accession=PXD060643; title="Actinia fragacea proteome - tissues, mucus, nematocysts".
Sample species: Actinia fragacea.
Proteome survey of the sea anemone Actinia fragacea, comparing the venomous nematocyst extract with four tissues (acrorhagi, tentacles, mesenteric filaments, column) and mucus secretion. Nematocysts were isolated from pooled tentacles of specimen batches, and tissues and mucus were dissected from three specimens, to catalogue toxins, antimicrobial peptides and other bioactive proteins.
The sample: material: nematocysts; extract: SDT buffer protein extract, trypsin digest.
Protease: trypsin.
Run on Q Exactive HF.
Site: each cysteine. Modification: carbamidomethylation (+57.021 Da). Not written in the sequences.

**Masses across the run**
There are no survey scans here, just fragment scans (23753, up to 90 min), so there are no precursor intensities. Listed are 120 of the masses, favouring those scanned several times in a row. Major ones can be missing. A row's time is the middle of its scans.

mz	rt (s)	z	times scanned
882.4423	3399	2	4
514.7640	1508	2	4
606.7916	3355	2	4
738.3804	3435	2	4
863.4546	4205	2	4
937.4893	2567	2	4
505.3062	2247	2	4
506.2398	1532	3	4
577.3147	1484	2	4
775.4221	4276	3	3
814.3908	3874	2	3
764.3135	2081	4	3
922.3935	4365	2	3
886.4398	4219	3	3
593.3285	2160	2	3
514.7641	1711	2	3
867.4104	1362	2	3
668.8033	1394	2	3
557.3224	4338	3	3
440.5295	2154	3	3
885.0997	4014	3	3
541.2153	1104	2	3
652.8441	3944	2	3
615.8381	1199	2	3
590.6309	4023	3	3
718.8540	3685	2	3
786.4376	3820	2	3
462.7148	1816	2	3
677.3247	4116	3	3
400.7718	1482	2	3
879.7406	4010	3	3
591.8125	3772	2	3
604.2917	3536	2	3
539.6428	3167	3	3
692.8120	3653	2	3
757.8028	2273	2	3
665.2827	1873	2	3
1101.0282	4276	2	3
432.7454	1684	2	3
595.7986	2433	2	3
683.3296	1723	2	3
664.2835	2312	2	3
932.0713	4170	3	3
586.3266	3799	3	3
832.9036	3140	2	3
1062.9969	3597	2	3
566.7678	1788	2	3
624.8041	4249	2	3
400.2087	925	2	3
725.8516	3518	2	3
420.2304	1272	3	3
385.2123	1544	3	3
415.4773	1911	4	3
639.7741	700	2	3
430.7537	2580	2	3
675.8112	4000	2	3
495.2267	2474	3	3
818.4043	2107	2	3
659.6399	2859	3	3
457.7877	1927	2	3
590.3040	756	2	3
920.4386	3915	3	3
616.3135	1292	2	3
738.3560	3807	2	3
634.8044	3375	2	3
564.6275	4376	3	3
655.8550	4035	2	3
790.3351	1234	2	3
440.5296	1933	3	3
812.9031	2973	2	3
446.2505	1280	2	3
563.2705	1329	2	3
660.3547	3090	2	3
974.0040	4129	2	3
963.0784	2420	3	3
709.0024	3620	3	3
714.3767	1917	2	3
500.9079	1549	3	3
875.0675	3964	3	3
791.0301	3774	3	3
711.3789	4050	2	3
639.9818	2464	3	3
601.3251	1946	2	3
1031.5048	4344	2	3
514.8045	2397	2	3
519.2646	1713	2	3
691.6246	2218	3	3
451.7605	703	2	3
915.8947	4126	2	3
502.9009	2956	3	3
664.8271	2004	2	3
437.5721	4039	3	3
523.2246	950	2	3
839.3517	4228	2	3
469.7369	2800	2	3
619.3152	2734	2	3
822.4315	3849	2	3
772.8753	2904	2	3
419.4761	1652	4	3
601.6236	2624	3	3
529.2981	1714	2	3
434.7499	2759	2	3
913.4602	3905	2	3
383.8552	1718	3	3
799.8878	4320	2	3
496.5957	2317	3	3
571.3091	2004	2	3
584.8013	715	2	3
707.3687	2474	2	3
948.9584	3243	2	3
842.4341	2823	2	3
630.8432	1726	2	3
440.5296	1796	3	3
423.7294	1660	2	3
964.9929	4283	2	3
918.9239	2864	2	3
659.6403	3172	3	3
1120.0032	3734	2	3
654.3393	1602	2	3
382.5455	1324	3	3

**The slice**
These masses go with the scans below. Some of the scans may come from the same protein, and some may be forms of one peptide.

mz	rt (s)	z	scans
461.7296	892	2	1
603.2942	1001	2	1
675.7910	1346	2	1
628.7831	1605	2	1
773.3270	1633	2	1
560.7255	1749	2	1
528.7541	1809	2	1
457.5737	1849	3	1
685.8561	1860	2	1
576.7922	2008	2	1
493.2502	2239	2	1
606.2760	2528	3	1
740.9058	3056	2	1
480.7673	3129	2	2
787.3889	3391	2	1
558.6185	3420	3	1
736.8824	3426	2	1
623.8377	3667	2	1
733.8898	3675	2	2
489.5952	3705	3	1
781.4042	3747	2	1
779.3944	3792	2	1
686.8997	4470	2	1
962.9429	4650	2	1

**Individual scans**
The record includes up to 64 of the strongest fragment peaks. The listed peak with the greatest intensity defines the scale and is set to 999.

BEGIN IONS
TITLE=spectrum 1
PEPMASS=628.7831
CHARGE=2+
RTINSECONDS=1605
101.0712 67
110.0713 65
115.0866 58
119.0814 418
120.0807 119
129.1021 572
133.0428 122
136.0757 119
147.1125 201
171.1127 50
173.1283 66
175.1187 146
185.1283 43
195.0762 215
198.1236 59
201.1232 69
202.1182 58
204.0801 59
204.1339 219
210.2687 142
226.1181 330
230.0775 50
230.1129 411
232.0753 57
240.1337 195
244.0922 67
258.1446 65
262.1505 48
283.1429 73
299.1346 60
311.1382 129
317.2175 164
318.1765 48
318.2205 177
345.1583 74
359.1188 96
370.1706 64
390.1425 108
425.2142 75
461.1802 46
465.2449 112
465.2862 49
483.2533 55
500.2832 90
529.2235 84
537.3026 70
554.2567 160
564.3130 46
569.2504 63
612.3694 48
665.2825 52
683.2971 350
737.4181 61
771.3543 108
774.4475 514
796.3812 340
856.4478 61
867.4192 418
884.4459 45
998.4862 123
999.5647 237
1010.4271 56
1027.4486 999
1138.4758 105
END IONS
Interpretation: TQCALEEYSR
Match probability: 0.99
Labelled peaks:
imm(Q) 101.0712
imm(C(cam)) 133.0428
imm(Y) 136.0757
y1+ 175.1187
a2+ 202.1182
b2+ 230.1129
y2+ 262.1505
internal CAL 345.1583
b3+ 390.1425
y3+ 425.2142
b4+ 461.1802
y4+ 554.2567
y9-H2O++ 569.2504
y5-H2O+ 665.2825
y5+ 683.2971
y6+ 796.3812
y7+ 867.4192
y8-NH3+ 1010.4271
y8+ 1027.4486
y9-NH3+ 1138.4758

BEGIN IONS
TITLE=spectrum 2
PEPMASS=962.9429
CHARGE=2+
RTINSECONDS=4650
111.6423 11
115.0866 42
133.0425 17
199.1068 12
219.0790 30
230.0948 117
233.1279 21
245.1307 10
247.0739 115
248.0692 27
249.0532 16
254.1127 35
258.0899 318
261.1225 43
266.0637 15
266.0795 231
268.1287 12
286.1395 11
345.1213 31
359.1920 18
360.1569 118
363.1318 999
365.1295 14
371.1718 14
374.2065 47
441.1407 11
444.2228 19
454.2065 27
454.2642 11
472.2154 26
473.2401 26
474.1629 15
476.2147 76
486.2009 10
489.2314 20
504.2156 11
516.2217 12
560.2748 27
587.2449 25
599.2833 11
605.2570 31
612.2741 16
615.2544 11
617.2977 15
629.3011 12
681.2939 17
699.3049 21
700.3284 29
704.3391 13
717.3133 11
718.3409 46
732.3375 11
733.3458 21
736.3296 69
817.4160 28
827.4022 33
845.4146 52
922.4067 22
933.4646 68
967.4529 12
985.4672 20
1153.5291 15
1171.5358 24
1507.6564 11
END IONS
Interpretation: DMLLSGTPTSWPYLPCS
Match probability: 0.99
Labelled peaks:
imm(C(cam)) 133.0425
internal TP 199.1068
a2+ 219.0790
internal PC-CO 230.0948
internal PY-CO 233.1279
internal ML 245.1307
b2+ 247.0739
y2-H2O+ 248.0692
internal PC 258.0899
internal PY 261.1225
y2+ 266.0795
internal PTS-H2O 268.1287
internal PTS 286.1395
y3-H2O+ 345.1213
internal LSGT 359.1920
b3+ 360.1569
y3+ 363.1318
internal SWP 371.1718
internal PYL 374.2065
internal PTSW 472.2154
b4+ 473.2401
y4+ 476.2147
b5+ 560.2748
b6-H2O+ 599.2833
b6+ 617.2977
b7-H2O+ 700.3284
b7+ 718.3409
y6+ 736.3296
y7+ 922.4067
b10-H2O+ 985.4672
b11-H2O+ 1171.5358

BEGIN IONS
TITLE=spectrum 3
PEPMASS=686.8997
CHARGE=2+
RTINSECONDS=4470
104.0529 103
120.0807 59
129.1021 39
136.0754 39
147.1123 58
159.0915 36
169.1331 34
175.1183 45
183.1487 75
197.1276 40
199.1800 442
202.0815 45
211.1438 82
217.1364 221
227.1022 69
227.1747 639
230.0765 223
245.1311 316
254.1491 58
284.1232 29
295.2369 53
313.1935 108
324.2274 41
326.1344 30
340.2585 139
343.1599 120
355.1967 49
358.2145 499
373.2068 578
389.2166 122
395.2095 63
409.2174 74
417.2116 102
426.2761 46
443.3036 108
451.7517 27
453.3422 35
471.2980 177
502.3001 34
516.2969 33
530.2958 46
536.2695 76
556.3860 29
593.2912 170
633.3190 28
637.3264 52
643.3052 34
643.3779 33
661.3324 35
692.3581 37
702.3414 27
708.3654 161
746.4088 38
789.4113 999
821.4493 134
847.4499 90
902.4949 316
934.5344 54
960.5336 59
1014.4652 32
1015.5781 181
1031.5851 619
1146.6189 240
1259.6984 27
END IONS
Interpretation: LLMLLPVGYPEK
Match probability: 0.99
Labelled peaks:
imm(M) 104.0529
y1-H2O+ 129.1021
imm(Y) 136.0754
y1+ 147.1123
internal PV-CO 169.1331
internal LP-CO 183.1487
internal PV 197.1276
a2+ 199.1800
internal LP 211.1438
internal LM-CO 217.1364
internal PE 227.1022
b2+ 227.1747
internal LM 245.1311
internal PVG 254.1491
internal LLP 324.2274
y3-H2O+ 355.1967
b3+ 358.2145
y3+ 373.2068
y7++ 395.2095
internal PVGY 417.2116
a4+ 443.3036
y8++ 451.7517
b4+ 471.2980
y4+ 536.2695
y5+ 593.2912
internal PVGYPE 643.3052
y6+ 692.3581
y7+ 789.4113
y8+ 902.4949
y9+ 1015.5781
y10+ 1146.6189
y11+ 1259.6984
Probably co-isolated: NDLPLIAIDSFR (2+, m/z 687.37): y1+ 175.1183, b2+ 230.0765, b3+ 343.1599, y3+ 409.2174, y5+ 637.3264, y6+ 708.3654, y7+ 821.4493, y8+ 934.5344, y9+ 1031.5851

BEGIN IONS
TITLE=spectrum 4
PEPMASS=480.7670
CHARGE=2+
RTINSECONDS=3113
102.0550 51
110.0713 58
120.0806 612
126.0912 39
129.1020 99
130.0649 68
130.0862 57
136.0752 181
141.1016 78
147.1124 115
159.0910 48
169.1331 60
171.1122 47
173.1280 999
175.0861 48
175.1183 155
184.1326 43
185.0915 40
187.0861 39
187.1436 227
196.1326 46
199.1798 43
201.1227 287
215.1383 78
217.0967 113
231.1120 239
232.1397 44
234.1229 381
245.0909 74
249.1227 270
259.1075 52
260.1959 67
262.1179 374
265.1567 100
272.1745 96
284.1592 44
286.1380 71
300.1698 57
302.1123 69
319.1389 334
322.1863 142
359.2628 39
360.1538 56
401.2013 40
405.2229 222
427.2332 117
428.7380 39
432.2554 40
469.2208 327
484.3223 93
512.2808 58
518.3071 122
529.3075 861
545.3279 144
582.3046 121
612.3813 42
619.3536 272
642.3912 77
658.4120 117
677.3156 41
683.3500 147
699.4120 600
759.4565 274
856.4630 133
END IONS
Interpretation: NFGLPSIGR
Match probability: 0.99
Labelled peaks:
imm(F) 120.0806
y1+ 175.1183
y2+ 232.1397
a2+ 234.1229
b2-NH3+ 245.0909
b2+ 262.1179
y5++ 265.1567
b3-NH3+ 302.1123
b3+ 319.1389
y4+ 432.2554
y5-NH3+ 512.2808
y5+ 529.3075
y6+ 642.3912
y7+ 699.4120

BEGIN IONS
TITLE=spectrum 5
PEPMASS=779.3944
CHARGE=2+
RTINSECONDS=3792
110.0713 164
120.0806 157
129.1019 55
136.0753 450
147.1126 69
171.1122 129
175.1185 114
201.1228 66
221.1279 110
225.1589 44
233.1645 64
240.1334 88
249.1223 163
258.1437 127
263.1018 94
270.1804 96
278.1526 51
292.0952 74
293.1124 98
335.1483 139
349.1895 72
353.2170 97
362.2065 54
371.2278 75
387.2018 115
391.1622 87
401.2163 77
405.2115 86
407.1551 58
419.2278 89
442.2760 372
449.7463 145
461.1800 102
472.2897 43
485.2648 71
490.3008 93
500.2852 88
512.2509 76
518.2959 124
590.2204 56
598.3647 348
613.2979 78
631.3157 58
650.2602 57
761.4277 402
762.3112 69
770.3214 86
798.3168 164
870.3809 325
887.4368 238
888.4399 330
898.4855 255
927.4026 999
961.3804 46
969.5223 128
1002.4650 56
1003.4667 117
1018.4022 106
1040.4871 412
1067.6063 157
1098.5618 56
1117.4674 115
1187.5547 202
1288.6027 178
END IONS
Interpretation: IGVTFIGPCTYAMK
Match probability: 0.99
Labelled peaks:
imm(F) 120.0806
y1-H2O+ 129.1019
imm(Y) 136.0753
y1+ 147.1126
b2+ 171.1122
internal GVT-H2O 240.1334
internal GVT 258.1437
b3+ 270.1804
y2+ 278.1526
y3+ 349.1895
b4-H2O+ 353.2170
internal TFI 362.2065
b4+ 371.2278
internal GVTF 405.2115
internal TFIG 419.2278
a5+ 490.3008
b5-H2O+ 500.2852
y4+ 512.2509
b5+ 518.2959
y5+ 613.2979
y7+ 870.3809
y8+ 927.4026
y9+ 1040.4871
y10+ 1187.5547
y11+ 1288.6027

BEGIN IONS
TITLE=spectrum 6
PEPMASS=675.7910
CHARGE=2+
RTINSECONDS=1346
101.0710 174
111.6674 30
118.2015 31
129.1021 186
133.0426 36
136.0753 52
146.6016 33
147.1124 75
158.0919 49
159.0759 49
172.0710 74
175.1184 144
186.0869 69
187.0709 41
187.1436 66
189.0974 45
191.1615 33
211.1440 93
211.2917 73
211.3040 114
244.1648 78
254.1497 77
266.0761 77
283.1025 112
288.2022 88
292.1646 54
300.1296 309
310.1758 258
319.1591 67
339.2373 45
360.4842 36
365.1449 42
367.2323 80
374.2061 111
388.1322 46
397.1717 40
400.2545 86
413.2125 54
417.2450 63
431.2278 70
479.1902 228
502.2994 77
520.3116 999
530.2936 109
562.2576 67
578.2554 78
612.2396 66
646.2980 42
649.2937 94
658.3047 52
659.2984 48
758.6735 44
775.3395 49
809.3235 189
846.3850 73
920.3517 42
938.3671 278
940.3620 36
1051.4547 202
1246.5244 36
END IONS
Interpretation: NGQIECAVCGDK
Match probability: 0.99
Labelled peaks:
imm(Q) 101.0710
y1-H2O+ 129.1021
imm(C(cam)) 133.0426
y1+ 147.1124
b2+ 172.0710
b3-NH3+ 283.1025
b3+ 300.1296
y3+ 319.1591
b4+ 413.2125
y4+ 479.1902
y5+ 578.2554
y6+ 649.2937
y7+ 809.3235
y8-H2O+ 920.3517
y8+ 938.3671
y9+ 1051.4547

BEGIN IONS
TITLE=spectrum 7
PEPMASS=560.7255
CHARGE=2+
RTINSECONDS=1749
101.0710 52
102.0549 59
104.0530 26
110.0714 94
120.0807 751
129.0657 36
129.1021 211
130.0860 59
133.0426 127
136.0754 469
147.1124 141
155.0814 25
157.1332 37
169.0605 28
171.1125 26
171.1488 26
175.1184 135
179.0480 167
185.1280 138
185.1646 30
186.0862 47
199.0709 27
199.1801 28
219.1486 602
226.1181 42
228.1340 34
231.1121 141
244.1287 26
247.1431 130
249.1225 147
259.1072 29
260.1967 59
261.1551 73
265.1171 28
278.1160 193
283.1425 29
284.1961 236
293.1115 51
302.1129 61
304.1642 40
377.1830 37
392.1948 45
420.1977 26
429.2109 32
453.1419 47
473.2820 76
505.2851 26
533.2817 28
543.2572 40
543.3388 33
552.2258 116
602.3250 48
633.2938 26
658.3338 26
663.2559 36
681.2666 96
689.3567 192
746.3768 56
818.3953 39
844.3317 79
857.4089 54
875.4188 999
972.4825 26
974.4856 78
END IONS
Interpretation: EFYECMNK
Match probability: 0.99
Labelled peaks:
a1+ 102.0549
imm(M) 104.0530
imm(F) 120.0807
y1-H2O+ 129.1021
y1-NH3+ 130.0860
imm(C(cam)) 133.0426
imm(Y) 136.0754
y1+ 147.1124
y2-NH3+ 244.1287
a2+ 249.1225
b2-H2O+ 259.1072
y2+ 261.1551
y3+ 392.1948
internal YEC 453.1419
y4+ 552.2258
y5-H2O+ 663.2559
y5+ 681.2666
y6+ 844.3317
Probably co-isolated: FVGESEANIR (2+, m/z 561.28): y1+ 175.1184, b2+ 247.1431, b3+ 304.1642, y4+ 473.2820, y5+ 602.3250, y6+ 689.3567, y7+ 818.3953, y8+ 875.4188, y9+ 974.4856

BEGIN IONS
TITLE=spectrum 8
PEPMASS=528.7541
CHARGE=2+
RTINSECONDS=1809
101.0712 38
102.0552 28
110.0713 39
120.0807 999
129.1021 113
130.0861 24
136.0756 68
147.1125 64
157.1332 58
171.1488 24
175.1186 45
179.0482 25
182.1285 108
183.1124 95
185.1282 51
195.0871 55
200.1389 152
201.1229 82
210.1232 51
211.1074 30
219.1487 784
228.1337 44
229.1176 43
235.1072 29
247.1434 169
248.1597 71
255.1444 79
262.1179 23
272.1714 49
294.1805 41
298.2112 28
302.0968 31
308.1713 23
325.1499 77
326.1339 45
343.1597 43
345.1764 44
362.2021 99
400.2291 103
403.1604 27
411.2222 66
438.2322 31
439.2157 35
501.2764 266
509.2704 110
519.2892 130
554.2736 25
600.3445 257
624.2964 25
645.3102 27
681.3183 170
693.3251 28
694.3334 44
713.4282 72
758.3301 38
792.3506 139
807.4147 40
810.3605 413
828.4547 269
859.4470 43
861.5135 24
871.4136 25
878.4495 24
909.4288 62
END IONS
Interpretation: FVEGDFNTK
Match probability: 0.99
Labelled peaks:
imm(E) 102.0552
imm(F) 120.0807
y1-H2O+ 129.1021
y1-NH3+ 130.0861
y1+ 147.1125
internal VE-CO 201.1229
internal VE-H2O 211.1074
a2+ 219.1487
internal VE 229.1176
b2+ 247.1434
y2+ 248.1597
internal FN 262.1179
internal EGD 302.0968
y3-NH3+ 345.1764
y3+ 362.2021
y4+ 509.2704
y5+ 624.2964
y6+ 681.3183
y7-H2O+ 792.3506
y7+ 810.3605
y8+ 909.4288
Probably co-isolated: QVDIVTGAPR (2+, m/z 528.30): y1+ 175.1186, b2+ 228.1337, y2+ 272.1714, b3+ 343.1597, y4+ 400.2291, y5+ 501.2764, y6+ 600.3445, y7+ 713.4282, y8+ 828.4547

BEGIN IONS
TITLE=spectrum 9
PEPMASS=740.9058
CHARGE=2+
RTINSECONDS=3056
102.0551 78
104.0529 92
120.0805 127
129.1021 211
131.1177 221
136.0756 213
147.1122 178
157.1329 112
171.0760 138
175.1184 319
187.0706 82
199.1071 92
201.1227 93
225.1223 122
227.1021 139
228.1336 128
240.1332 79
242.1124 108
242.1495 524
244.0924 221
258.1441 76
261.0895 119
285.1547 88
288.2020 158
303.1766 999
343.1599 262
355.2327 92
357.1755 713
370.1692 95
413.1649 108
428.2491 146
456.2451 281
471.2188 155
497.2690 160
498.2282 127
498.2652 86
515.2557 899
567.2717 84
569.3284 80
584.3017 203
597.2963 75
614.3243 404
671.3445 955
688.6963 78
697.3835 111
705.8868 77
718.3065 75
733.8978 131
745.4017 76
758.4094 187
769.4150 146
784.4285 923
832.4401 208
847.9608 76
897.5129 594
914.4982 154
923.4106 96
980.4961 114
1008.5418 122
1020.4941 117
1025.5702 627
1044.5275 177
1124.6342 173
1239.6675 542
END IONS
Interpretation: IQDVQIIGVPDQR
Match probability: 0.90
Labelled peaks:
y1+ 175.1184
b2-NH3+ 225.1223
internal VQ 228.1336
b2+ 242.1495
internal QD 244.0924
y2+ 303.1766
internal QDV 343.1599
internal QII 355.2327
b3+ 357.1755
a4+ 428.2491
b4+ 456.2451
internal QDVQ 471.2188
y4-NH3+ 498.2282
y4+ 515.2557
b5-NH3+ 567.2717
b5+ 584.3017
y5-NH3+ 597.2963
y5+ 614.3243
y6+ 671.3445
b6+ 697.3835
y7+ 784.4285
y8+ 897.5129
y9-NH3+ 1008.5418
y9+ 1025.5702
y10+ 1124.6342
y11+ 1239.6675

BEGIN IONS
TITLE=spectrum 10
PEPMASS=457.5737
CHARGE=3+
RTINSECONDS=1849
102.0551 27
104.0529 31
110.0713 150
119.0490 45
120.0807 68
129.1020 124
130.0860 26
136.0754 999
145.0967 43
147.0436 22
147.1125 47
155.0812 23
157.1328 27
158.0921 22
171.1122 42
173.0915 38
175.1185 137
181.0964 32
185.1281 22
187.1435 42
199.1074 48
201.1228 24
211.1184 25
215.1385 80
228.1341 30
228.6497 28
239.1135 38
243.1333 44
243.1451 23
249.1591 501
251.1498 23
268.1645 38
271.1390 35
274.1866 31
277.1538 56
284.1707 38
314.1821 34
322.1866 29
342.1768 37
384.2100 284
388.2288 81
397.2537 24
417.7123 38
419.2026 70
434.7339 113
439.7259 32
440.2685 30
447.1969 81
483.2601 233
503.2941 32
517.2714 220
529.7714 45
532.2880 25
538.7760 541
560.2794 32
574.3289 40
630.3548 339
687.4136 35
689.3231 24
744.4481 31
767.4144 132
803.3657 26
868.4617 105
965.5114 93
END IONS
Interpretation: YIEPTHLENVR
Match probability: 0.99
Labelled peaks:
imm(E) 102.0551
imm(H) 110.0713
imm(Y) 136.0754
y1-NH3+ 158.0921
internal PT-CO 171.1122
y1+ 175.1185
internal PT-H2O 181.0964
internal PT 199.1074
internal TH-CO 211.1184
internal IE-CO 215.1385
internal TH 239.1135
internal IE 243.1333
a2+ 249.1591
internal HL 251.1498
y2+ 274.1866
b2+ 277.1538
y6++ 384.2100
y3+ 388.2288
y7++ 434.7339
y8++ 483.2601
y4+ 517.2714
y9-H2O++ 538.7760
y5+ 630.3548
y6+ 767.4144
y7+ 868.4617
y8+ 965.5114
Probably co-isolated: GAVLAAVASR (2+, m/z 457.78): b3+ 228.1341, y5+ 503.2941, y6+ 574.3289, y7+ 687.4136

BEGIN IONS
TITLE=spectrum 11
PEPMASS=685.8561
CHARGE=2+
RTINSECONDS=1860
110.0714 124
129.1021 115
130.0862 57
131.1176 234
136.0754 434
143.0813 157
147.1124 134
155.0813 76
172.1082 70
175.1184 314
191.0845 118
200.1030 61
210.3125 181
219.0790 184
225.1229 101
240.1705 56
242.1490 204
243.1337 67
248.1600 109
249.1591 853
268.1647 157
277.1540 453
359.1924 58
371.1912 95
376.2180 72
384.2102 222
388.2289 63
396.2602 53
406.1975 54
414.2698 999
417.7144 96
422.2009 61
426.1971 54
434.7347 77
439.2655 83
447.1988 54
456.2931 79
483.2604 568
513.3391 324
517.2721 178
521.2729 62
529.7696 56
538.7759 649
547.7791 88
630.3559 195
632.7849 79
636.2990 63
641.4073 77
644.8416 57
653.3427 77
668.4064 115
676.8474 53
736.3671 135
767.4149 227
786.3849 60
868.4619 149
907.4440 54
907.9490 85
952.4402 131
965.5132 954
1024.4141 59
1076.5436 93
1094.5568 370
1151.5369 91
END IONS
The same neutral mass as scan 10, at another charge and at about the same time. The peaks in common include that scan's y4+, y5+, y6+, y6++, y7+, y7++, y8+ and y8++.
Interpretation: YIEPTHLENVR
Match probability: 0.99
Labelled peaks:
imm(H) 110.0714
imm(Y) 136.0754
y1+ 175.1184
internal IE-H2O 225.1229
internal IE 243.1337
a2+ 249.1591
b2+ 277.1540
y6++ 384.2102
y3+ 388.2289
b3+ 406.1975
y7++ 434.7347
y8++ 483.2604
y4+ 517.2721
y9-H2O++ 538.7759
y9++ 547.7791
y5+ 630.3559
parent-H2O++ 676.8474
y6+ 767.4149
y7+ 868.4619
y8+ 965.5132
y9-H2O+ 1076.5436
y9+ 1094.5568

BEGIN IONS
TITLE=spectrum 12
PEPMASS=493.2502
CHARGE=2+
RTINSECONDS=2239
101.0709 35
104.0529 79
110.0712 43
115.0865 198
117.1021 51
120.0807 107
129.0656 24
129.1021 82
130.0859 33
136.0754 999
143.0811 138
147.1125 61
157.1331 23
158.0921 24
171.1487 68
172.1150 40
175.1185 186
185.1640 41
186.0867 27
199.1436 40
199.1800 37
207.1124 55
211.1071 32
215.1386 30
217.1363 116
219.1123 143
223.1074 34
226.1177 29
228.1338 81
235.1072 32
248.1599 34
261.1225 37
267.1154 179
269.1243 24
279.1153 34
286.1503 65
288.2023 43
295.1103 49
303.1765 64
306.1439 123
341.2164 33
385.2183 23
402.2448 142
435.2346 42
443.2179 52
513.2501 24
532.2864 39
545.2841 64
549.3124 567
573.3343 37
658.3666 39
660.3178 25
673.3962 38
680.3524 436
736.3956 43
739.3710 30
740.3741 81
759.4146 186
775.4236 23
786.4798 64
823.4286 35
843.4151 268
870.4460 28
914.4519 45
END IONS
Interpretation: AAYMFVQR
Match probability: 0.99
Labelled peaks:
imm(Q) 101.0709
imm(M) 104.0529
a2+ 115.0865
imm(F) 120.0807
imm(Y) 136.0754
b2+ 143.0811
y1-NH3+ 158.0921
y1+ 175.1185
internal AY-CO 207.1124
internal VQ 228.1338
internal AY 235.1072
internal YM-CO 267.1154
internal MF 279.1153
y2-NH3+ 286.1503
internal YM 295.1103
y2+ 303.1765
b3+ 306.1439
y3-NH3+ 385.2183
y3+ 402.2448
y4-NH3+ 532.2864
y4+ 549.3124
y5+ 680.3524
y6+ 843.4151
y7+ 914.4519

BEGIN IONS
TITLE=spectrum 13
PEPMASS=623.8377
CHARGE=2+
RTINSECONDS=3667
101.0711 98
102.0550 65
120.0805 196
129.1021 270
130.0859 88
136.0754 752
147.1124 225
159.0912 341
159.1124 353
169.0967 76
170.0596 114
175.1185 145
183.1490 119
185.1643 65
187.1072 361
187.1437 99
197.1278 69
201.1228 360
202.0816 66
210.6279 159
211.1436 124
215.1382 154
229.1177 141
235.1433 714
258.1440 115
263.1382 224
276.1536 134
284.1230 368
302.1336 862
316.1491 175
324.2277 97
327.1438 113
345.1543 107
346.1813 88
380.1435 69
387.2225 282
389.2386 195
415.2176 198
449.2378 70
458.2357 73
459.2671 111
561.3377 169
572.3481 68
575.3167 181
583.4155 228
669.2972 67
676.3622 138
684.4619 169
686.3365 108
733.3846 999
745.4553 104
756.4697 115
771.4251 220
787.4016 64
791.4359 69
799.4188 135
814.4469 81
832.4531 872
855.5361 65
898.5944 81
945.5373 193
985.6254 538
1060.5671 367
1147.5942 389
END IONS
Interpretation: VSDIVGTWLEK
Match probability: 0.99
Labelled peaks:
imm(E) 102.0550
y1-H2O+ 129.1021
y1-NH3+ 130.0859
y1+ 147.1124
imm(W) 159.0912
a2+ 159.1124
b2-H2O+ 169.0967
b2+ 187.1072
internal DI-CO 201.1228
internal DI 229.1177
y2-H2O+ 258.1440
y2+ 276.1536
b3-H2O+ 284.1230
b3+ 302.1336
internal SDI 316.1491
internal GTW-H2O 327.1438
internal GTW 345.1543
a4+ 387.2225
y3+ 389.2386
b4+ 415.2176
internal GTWL 458.2357
y4+ 575.3167
y5+ 676.3622
y6+ 733.3846
y7-H2O+ 814.4469
y7+ 832.4531
y8+ 945.5373
y9+ 1060.5671
y10+ 1147.5942
Probably co-isolated: YVSTITPLLIK (2+, m/z 624.38): b2+ 263.1382, y5+ 583.4155, y6+ 684.4619, y8+ 898.5944, y9+ 985.6254

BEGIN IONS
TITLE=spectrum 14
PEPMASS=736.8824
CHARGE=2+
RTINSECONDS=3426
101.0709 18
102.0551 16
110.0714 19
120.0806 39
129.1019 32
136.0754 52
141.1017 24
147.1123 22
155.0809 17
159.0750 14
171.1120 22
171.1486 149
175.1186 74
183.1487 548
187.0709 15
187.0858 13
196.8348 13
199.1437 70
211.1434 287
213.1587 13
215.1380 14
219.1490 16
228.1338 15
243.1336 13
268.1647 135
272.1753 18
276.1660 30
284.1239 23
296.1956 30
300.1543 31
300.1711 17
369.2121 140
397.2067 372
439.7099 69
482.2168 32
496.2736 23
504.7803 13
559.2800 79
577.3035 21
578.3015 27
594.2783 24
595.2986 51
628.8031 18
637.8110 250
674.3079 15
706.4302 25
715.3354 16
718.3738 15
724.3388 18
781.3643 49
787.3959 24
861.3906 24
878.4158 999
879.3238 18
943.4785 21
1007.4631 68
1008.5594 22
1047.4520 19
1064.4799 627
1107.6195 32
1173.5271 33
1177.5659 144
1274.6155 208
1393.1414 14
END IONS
Interpretation: VVPIGEPGEICFR
Match probability: 0.99
Labelled peaks:
imm(E) 102.0551
imm(F) 120.0806
internal PG 155.0809
internal GE-CO 159.0750
internal IG 171.1120
a2+ 171.1486
y1+ 175.1186
internal PI-CO 183.1487
internal GE 187.0709
b2+ 199.1437
internal PI 211.1434
internal EI-CO 215.1380
internal EI 243.1336
internal PIG 268.1647
internal GEP 284.1239
b3+ 296.1956
internal IGE 300.1543
internal PIGE 397.2067
y7++ 439.7099
y3+ 482.2168
y4+ 595.2986
y11-H2O++ 628.8031
y11++ 637.8110
y5+ 724.3388
y6+ 781.3643
y7-NH3+ 861.3906
y7+ 878.4158
y8+ 1007.4631
y9-NH3+ 1047.4520
y9+ 1064.4799
y10+ 1177.5659
y11+ 1274.6155

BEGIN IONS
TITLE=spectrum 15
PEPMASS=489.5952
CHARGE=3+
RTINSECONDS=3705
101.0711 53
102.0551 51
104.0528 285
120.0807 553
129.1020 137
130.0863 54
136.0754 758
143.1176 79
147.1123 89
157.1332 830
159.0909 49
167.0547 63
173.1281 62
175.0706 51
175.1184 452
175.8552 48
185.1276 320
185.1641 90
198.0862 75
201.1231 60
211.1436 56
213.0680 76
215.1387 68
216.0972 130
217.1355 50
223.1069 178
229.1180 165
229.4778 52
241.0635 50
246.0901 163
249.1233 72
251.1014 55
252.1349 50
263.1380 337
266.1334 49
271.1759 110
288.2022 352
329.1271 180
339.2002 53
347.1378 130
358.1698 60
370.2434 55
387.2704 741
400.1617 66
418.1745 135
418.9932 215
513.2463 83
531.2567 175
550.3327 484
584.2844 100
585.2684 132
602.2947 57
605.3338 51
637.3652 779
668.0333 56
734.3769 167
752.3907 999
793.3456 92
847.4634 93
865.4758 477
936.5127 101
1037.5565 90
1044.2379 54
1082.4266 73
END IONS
Interpretation: AIMNTALDSYVIR
Match probability: 0.99
Labelled peaks:
imm(M) 104.0528
imm(Y) 136.0754
a2+ 157.1332
y1+ 175.1184
b2+ 185.1276
internal NT-H2O 198.0862
internal LD-CO 201.1231
internal NT 216.0972
internal SY-CO 223.1069
internal LD 229.1180
internal MN 246.0901
internal SY 251.1014
internal YV 263.1380
y2-NH3+ 271.1759
y2+ 288.2022
internal MNT-H2O 329.1271
internal MNT 347.1378
y3-NH3+ 370.2434
y3+ 387.2704
internal MNTA 418.1745
b5-H2O+ 513.2463
b5+ 531.2567
y4+ 550.3327
b6-H2O+ 584.2844
b6-NH3+ 585.2684
b6+ 602.2947
y5+ 637.3652
y6-H2O+ 734.3769
y6+ 752.3907
y7-H2O+ 847.4634
y7+ 865.4758
y8+ 936.5127
y9+ 1037.5565

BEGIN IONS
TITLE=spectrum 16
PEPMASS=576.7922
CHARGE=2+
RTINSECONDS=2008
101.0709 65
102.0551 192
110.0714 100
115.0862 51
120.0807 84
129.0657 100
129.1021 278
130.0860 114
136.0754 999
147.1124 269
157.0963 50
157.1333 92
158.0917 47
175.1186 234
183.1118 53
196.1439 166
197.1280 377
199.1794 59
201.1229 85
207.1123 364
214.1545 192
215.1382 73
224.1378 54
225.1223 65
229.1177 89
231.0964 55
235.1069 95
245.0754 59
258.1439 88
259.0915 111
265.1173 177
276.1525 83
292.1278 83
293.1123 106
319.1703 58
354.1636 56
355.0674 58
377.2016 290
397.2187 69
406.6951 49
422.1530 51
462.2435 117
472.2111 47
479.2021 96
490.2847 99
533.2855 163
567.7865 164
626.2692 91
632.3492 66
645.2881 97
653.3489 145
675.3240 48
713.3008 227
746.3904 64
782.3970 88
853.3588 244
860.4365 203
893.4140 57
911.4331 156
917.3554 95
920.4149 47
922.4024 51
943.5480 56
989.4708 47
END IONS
Interpretation: QIEEYITEK
Match probability: 0.99
Labelled peaks:
a1+ 101.0709
imm(E) 102.0551
y1-H2O+ 129.1021
y1-NH3+ 130.0860
imm(Y) 136.0754
y1+ 147.1124
a2+ 214.1545
b2-H2O+ 224.1378
b2-NH3+ 225.1223
y2-H2O+ 258.1439
y2+ 276.1525
b3-NH3+ 354.1636
y3+ 377.2016
internal EEY 422.1530
y4+ 490.2847
parent-H2O++ 567.7865
b5-H2O+ 645.2881
y5+ 653.3489
y6+ 782.3970
y7-H2O+ 893.4140
y7+ 911.4331
Probably co-isolated: YENNVMNIR (2+, m/z 576.78): y1+ 175.1186, b2+ 293.1123, y4+ 533.2855, y5+ 632.3492, y6+ 746.3904, y7+ 860.4365

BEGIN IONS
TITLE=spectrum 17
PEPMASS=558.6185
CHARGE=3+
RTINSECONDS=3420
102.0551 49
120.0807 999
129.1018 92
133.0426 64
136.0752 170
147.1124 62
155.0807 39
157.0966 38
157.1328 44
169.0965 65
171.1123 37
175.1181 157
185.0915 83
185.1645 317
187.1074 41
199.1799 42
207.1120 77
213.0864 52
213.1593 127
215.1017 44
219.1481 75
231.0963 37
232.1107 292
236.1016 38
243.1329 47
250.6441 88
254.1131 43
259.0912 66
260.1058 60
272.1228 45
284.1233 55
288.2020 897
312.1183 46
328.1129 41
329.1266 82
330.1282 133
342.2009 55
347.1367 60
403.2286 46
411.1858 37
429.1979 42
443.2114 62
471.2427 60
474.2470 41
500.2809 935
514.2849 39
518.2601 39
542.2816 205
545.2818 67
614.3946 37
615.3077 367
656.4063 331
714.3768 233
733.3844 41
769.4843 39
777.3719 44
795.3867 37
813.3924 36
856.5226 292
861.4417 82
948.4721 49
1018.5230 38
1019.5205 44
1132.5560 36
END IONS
Interpretation: VIEEAPSSFVDPDLR
Match probability: 0.99
Labelled peaks:
imm(E) 102.0551
imm(F) 120.0807
internal PS-CO 157.0966
internal AP 169.0965
y1+ 175.1181
internal PS 185.0915
a2+ 185.1645
internal VD-CO 187.1074
internal DP 213.0864
b2+ 213.1593
internal VD 215.1017
internal EE-CO 231.0963
internal IE 243.1329
y4++ 250.6441
internal PSS-H2O 254.1131
internal EE 259.0912
internal PSS 272.1228
y2+ 288.2020
internal EEA-H2O 312.1183
internal DPD 328.1129
internal EEA 330.1282
b3+ 342.2009
y3+ 403.2286
internal IEEA 443.2114
b4+ 471.2427
y4+ 500.2809
a5+ 514.2849
y9++ 518.2601
b5+ 542.2816
y5+ 615.3077
y6+ 714.3768
b8-H2O+ 795.3867
b8+ 813.3924
y7+ 861.4417
y8+ 948.4721
y10+ 1132.5560

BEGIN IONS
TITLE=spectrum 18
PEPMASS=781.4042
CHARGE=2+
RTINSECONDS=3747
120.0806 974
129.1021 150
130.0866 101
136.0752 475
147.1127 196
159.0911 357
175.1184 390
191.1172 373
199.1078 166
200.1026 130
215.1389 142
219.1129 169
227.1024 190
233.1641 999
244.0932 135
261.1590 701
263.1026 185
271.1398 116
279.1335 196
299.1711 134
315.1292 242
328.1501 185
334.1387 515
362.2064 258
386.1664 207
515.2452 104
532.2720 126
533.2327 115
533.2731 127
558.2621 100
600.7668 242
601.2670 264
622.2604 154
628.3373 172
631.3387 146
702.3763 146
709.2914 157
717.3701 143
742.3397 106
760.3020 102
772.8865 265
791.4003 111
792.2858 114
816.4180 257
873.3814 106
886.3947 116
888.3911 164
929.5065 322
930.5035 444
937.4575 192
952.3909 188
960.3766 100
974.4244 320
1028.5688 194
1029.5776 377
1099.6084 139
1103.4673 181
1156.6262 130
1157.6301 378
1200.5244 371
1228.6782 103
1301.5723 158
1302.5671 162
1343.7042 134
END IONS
Interpretation: AFDAGAVLNAVQQEK at M+1
Match probability: 0.99
Labelled peaks:
imm(F) 120.0806
y1-H2O+ 129.1021
y1-NH3+ 130.0866
y1+ 147.1127
a2+ 191.1172
internal AGA 200.1026
b2+ 219.1129
internal DAG 244.0932
internal LNA 299.1711
internal DAGA 315.1292
b3+ 334.1387
internal QQE 386.1664
y4-NH3+ 515.2452
y4+ 532.2720
b6+ 533.2327
y4+ iso1 533.2731
y5+ 631.3387
y6+ 702.3763
y7+ 816.4180
y8+ 929.5065
y8+ iso1 930.5035
y9+ 1028.5688
y9+ iso1 1029.5776
y10+ 1099.6084
y11+ 1156.6262
y11+ iso1 1157.6301

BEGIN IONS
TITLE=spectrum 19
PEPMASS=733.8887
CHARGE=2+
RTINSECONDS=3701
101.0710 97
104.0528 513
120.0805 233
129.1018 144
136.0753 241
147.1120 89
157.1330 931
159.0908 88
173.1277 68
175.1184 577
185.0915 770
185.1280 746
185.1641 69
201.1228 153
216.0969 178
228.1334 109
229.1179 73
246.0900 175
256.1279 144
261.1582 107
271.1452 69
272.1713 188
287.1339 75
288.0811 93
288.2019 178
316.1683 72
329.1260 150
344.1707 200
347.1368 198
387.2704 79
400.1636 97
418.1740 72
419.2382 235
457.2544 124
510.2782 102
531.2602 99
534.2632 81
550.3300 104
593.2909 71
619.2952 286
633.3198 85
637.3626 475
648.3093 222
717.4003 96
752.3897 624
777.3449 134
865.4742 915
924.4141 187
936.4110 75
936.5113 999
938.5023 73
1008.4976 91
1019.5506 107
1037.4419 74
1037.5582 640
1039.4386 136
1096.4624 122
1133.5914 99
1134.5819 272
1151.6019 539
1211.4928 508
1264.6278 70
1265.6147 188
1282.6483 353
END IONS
The same neutral mass as scan 15, at another charge and at about the same time. The peaks in common include scan 15's y2+, y3+, y4+, y5+, y6+, y7+, y8+ and y9+.
Interpretation: AIMNTALDSYVIR
Match probability: 0.99
Labelled peaks:
imm(M) 104.0528
imm(Y) 136.0753
a2+ 157.1330
y1+ 175.1184
b2+ 185.1280
internal LD-CO 201.1228
internal NT 216.0969
internal LD 229.1179
internal MN 246.0900
internal NTA 287.1339
y2+ 288.2019
b3+ 316.1683
internal MNT-H2O 329.1260
internal MNT 347.1368
y3+ 387.2704
internal MNTA 418.1740
y9-H2O++ 510.2782
b5+ 531.2602
y4+ 550.3300
y5+ 637.3626
y6+ 752.3897
y7+ 865.4742
y8+ 936.5113
y9-H2O+ 1019.5506
y9+ 1037.5582
y10-H2O+ 1133.5914
y10-NH3+ 1134.5819
y10+ 1151.6019
y11-H2O+ 1264.6278
y11-NH3+ 1265.6147
y11+ 1282.6483

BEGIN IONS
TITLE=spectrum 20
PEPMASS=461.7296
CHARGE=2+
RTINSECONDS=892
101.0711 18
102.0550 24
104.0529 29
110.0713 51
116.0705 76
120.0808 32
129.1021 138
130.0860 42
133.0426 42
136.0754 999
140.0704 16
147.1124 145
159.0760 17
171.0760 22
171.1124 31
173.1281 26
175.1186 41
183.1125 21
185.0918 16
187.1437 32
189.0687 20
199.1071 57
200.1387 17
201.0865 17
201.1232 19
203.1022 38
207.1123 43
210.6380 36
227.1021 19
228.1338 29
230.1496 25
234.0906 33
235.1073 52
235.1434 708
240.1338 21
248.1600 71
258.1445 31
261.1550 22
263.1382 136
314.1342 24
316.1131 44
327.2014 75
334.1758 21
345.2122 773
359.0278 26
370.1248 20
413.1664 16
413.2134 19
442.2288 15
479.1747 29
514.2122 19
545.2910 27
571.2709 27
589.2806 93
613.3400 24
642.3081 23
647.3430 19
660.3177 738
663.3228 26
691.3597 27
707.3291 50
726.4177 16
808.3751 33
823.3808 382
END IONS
Interpretation: VYAEDPTK
Match probability: 0.99
Labelled peaks:
imm(E) 102.0550
y1-H2O+ 129.1021
y1-NH3+ 130.0860
imm(Y) 136.0754
y1+ 147.1124
internal PT-CO 171.1124
internal PT 199.1071
internal AE 201.0865
internal YA-CO 207.1123
y2-H2O+ 230.1496
internal YA 235.1073
a2+ 235.1434
y2+ 248.1600
b2+ 263.1382
internal DPT 314.1342
internal AED 316.1131
y3-H2O+ 327.2014
b3+ 334.1758
y3+ 345.2122
internal AEDP 413.1664
y4-H2O+ 442.2288
internal YAED 479.1747
y5-H2O+ 571.2709
y5+ 589.2806
y6-H2O+ 642.3081
y6+ 660.3177
y7+ 823.3808

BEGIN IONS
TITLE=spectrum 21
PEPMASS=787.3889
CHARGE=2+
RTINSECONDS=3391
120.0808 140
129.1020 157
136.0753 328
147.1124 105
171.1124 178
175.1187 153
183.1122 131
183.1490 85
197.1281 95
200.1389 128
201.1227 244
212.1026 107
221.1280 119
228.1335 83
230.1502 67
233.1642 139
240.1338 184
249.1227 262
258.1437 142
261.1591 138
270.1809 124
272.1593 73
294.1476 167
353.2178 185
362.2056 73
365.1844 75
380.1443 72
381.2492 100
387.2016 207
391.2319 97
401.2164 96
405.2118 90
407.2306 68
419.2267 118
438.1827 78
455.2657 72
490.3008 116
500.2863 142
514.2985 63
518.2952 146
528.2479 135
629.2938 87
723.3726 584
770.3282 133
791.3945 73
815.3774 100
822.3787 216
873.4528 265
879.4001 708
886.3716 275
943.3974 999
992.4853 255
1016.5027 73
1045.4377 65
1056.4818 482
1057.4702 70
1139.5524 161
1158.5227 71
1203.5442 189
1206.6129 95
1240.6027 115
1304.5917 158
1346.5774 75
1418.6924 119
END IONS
Against scan 5, the neutral mass is about 15.99 Da heavier. The peaks in common include that scan's b2+, b3+, b5+ and y1+. Shifted by that mass: that scan's y2+ to 294.1476, y3+ to 365.1844, y4+ to 528.2479, y5+ to 629.2938, y7+ to 886.3716.
Interpretation: IGVTFIGPCTYAM[+15.9949]K
Match probability: 0.99
Labelled peaks:
imm(F) 120.0808
y1-H2O+ 129.1020
imm(Y) 136.0753
y1+ 147.1124
b2+ 171.1124
y2-CH4SO+ 230.1502
internal GVT-H2O 240.1338
internal GVT 258.1437
b3+ 270.1809
y2+ 294.1476
b4-H2O+ 353.2178
internal TFI 362.2056
y3+ 365.1844
internal GVTF 405.2118
internal TFIG 419.2267
a5+ 490.3008
b5-H2O+ 500.2863
b5+ 518.2952
y4+ 528.2479
y5+ 629.2938
y7-CH4SO+ 822.3787
y8-CH4SO+ 879.4001
y7+ 886.3716
y8+ 943.3974
y9-CH4SO+ 992.4853
y9+ 1056.4818
y10-CH4SO+ 1139.5524
y10+ 1203.5442
y11-CH4SO+ 1240.6027
y11+ 1304.5917

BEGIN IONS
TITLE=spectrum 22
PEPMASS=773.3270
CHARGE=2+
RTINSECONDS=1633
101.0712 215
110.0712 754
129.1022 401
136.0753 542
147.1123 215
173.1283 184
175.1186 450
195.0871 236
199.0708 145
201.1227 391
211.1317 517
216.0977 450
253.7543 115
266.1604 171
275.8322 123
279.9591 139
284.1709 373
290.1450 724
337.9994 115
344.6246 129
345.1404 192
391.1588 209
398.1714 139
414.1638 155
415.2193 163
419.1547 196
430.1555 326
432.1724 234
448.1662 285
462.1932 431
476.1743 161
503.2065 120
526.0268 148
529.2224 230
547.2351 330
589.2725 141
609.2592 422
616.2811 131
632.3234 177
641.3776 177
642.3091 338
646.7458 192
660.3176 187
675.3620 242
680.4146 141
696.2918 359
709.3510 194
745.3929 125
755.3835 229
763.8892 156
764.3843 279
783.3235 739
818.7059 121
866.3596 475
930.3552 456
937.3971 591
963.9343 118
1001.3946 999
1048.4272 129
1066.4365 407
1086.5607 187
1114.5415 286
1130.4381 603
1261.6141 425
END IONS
Interpretation: LSSQEAM[+15.9949]SSFGDDR
Match probability: 0.99
Labelled peaks:
imm(Q) 101.0712
a2+ 173.1283
y1+ 175.1186
b2+ 201.1227
y2+ 290.1450
internal SQE 345.1404
internal SSQE 432.1724
y4+ 462.1932
y5+ 609.2592
y6+ 696.2918
y7+ 783.3235
y8-CH4SO+ 866.3596
y8+ 930.3552
b9+ 937.3971
y9+ 1001.3946
y10-CH4SO+ 1066.4365
y10+ 1130.4381

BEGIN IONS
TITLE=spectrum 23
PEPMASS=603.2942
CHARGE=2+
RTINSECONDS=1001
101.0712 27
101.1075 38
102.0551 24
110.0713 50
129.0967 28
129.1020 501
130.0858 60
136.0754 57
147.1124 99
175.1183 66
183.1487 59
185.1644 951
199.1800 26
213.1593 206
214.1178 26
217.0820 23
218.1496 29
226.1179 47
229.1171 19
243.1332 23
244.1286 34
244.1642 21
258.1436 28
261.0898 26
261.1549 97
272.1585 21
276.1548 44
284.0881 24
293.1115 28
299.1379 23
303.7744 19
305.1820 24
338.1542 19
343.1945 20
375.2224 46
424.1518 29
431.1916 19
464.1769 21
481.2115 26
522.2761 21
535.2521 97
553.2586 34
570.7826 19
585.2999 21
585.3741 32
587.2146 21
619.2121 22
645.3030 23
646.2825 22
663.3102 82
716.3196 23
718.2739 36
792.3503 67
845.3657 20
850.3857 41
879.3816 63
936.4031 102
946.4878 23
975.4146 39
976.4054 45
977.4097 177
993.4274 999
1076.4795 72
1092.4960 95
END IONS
Interpretation: unidentified

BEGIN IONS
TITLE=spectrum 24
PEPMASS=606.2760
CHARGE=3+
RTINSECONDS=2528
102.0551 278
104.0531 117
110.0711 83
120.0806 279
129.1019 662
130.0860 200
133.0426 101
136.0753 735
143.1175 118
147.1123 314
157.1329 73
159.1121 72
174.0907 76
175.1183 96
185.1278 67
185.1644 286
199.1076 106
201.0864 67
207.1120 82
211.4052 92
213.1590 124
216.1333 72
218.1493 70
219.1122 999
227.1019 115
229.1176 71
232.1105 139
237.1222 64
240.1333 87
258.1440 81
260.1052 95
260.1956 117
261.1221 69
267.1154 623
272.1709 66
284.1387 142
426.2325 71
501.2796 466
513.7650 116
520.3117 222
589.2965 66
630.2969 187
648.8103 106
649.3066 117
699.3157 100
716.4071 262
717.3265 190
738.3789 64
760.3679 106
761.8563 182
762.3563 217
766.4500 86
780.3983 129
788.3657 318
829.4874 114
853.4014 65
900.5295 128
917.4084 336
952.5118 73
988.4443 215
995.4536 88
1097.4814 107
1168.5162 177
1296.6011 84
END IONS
Interpretation: YMPEKADEDMSPYLK
Match probability: 0.99
Labelled peaks:
imm(E) 102.0551
imm(M) 104.0531
y1-H2O+ 129.1019
y1-NH3+ 130.0860
imm(Y) 136.0753
y1+ 147.1123
y2+ 260.1956
a2+ 267.1154
internal PEKA 426.2325
y4+ 520.3117
y11++ 648.8103
b5+ 649.3066
y6+ 738.3789
y13++ 761.8563
y13++ iso1 762.3563
y7+ 853.4014
y9+ 1097.4814
y10+ 1168.5162
y11+ 1296.6011
Probably co-isolated: RPNFDSAEALSKPWAK (3+, m/z 606.31): y2+ 218.1493, y4+ 501.2796, b5+ 630.2969, y6+ 716.4071, b6+ 717.3265, b7+ 788.3657, y7+ 829.4874, y8+ 900.5295, b8+ 917.4084, b9+ 988.4443

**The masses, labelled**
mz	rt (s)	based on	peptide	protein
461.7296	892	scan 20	VYAEDPTK	Propionyl-CoA carboxylase alpha chain, mitochondrial (A0A6P8GWY6)
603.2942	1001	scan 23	no label	-
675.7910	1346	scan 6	NGQIECAVCGDK	COUP transcription factor 2-like isoform X1 (A0A6P8II54)
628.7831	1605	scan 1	TQCALEEYSR	COUP transcription factor 2-like isoform X1 (A0A6P8II54)
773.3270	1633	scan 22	LSSQEAM[+15.9949]SSFGDDR	Propionyl-CoA carboxylase alpha chain, mitochondrial (A0A6P8GWY6)
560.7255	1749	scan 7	EFYECMNK	Iodotyrosine deiodinase (A0A6P8IN43)
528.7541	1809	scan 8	FVEGDFNTK	Propionyl-CoA carboxylase alpha chain, mitochondrial (A0A6P8GWY6)
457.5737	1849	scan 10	YIEPTHLENVR	Propionyl-CoA carboxylase alpha chain, mitochondrial (A0A6P8GWY6)
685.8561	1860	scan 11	YIEPTHLENVR	Propionyl-CoA carboxylase alpha chain, mitochondrial (A0A6P8GWY6)
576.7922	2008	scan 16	QIEEYITEK	Thymus-specific serine protease-like isoform X2 (A0A6P8HE69)
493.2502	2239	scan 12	AAYMFVQR	Propionyl-CoA carboxylase alpha chain, mitochondrial (A0A6P8GWY6)
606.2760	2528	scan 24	YMPEKADEDMSPYLK	Propionyl-CoA carboxylase alpha chain, mitochondrial (A0A6P8GWY6)
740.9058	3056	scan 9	IQDVQIIGVPDQR	Medium-chain acyl-CoA ligase ACSF2, mitochondrial (A0A6P8IHJ8)
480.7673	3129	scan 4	NFGLPSIGR	Propionyl-CoA carboxylase alpha chain, mitochondrial (A0A6P8GWY6)
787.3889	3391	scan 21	IGVTFIGPCTYAM[+15.9949]K	Propionyl-CoA carboxylase alpha chain, mitochondrial (A0A6P8GWY6)
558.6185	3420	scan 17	VIEEAPSSFVDPDLR	Propionyl-CoA carboxylase alpha chain, mitochondrial (A0A6P8GWY6)
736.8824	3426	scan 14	VVPIGEPGEICFR	Medium-chain acyl-CoA ligase ACSF2, mitochondrial (A0A6P8IHJ8)
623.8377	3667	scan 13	VSDIVGTWLEK	Thymus-specific serine protease-like isoform X2 (A0A6P8HE69)
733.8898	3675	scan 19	AIMNTALDSYVIR	Propionyl-CoA carboxylase alpha chain, mitochondrial (A0A6P8GWY6)
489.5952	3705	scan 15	AIMNTALDSYVIR	Propionyl-CoA carboxylase alpha chain, mitochondrial (A0A6P8GWY6)
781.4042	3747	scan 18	AFDAGAVLNAVQQEK at M+1	Medium-chain acyl-CoA ligase ACSF2, mitochondrial (A0A6P8IHJ8)
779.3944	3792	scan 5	IGVTFIGPCTYAMK	Propionyl-CoA carboxylase alpha chain, mitochondrial (A0A6P8GWY6)
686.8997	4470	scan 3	LLMLLPVGYPEK	Iodotyrosine deiodinase (A0A6P8IN43)
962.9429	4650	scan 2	DMLLSGTPTSWPYLPCS	COUP transcription factor 2-like isoform X1 (A0A6P8II54)

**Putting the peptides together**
- Scans 1, 2 and 6: 3 peptides of COUP transcription factor 2-like isoform X1 (LOC116301545, A0A6P8II54, Actinia tenebrosa). These scans cover residues 43-54, 316-325 and 373-389 of its 389 residues.
- Scans 3 and 7: 2 peptides of Iodotyrosine deiodinase (LOC116302595, A0A6P8IN43, Actinia tenebrosa). These scans cover residues 90-97 and 257-268 of its 287 residues.
- Scans 4, 5, 8, 10, 11, 12, 15, 17, 19, 20, 21, 22 and 24: 10 peptides of Propionyl-CoA carboxylase alpha chain, mitochondrial (LOC116286391, A0A6P8GWY6, Actinia tenebrosa). These scans cover residues 143-156, 228-241, 283-297, 384-400, 404-414, 448-460, 478-486, 513-520 and 633-647 of its 718 residues.
- Scans 9, 14 and 18: 3 peptides of Medium-chain acyl-CoA ligase ACSF2, mitochondrial (LOC116301250, A0A6P8IHJ8, Actinia tenebrosa). These scans cover residues 323-337, 440-452 and 523-535 of its 603 residues.
- Scans 13 and 16: 2 peptides of Thymus-specific serine protease-like isoform X2 (LOC116291661, A0A6P8HE69, Actinia tenebrosa). These scans cover residues 243-251 and 480-490 of its 495 residues.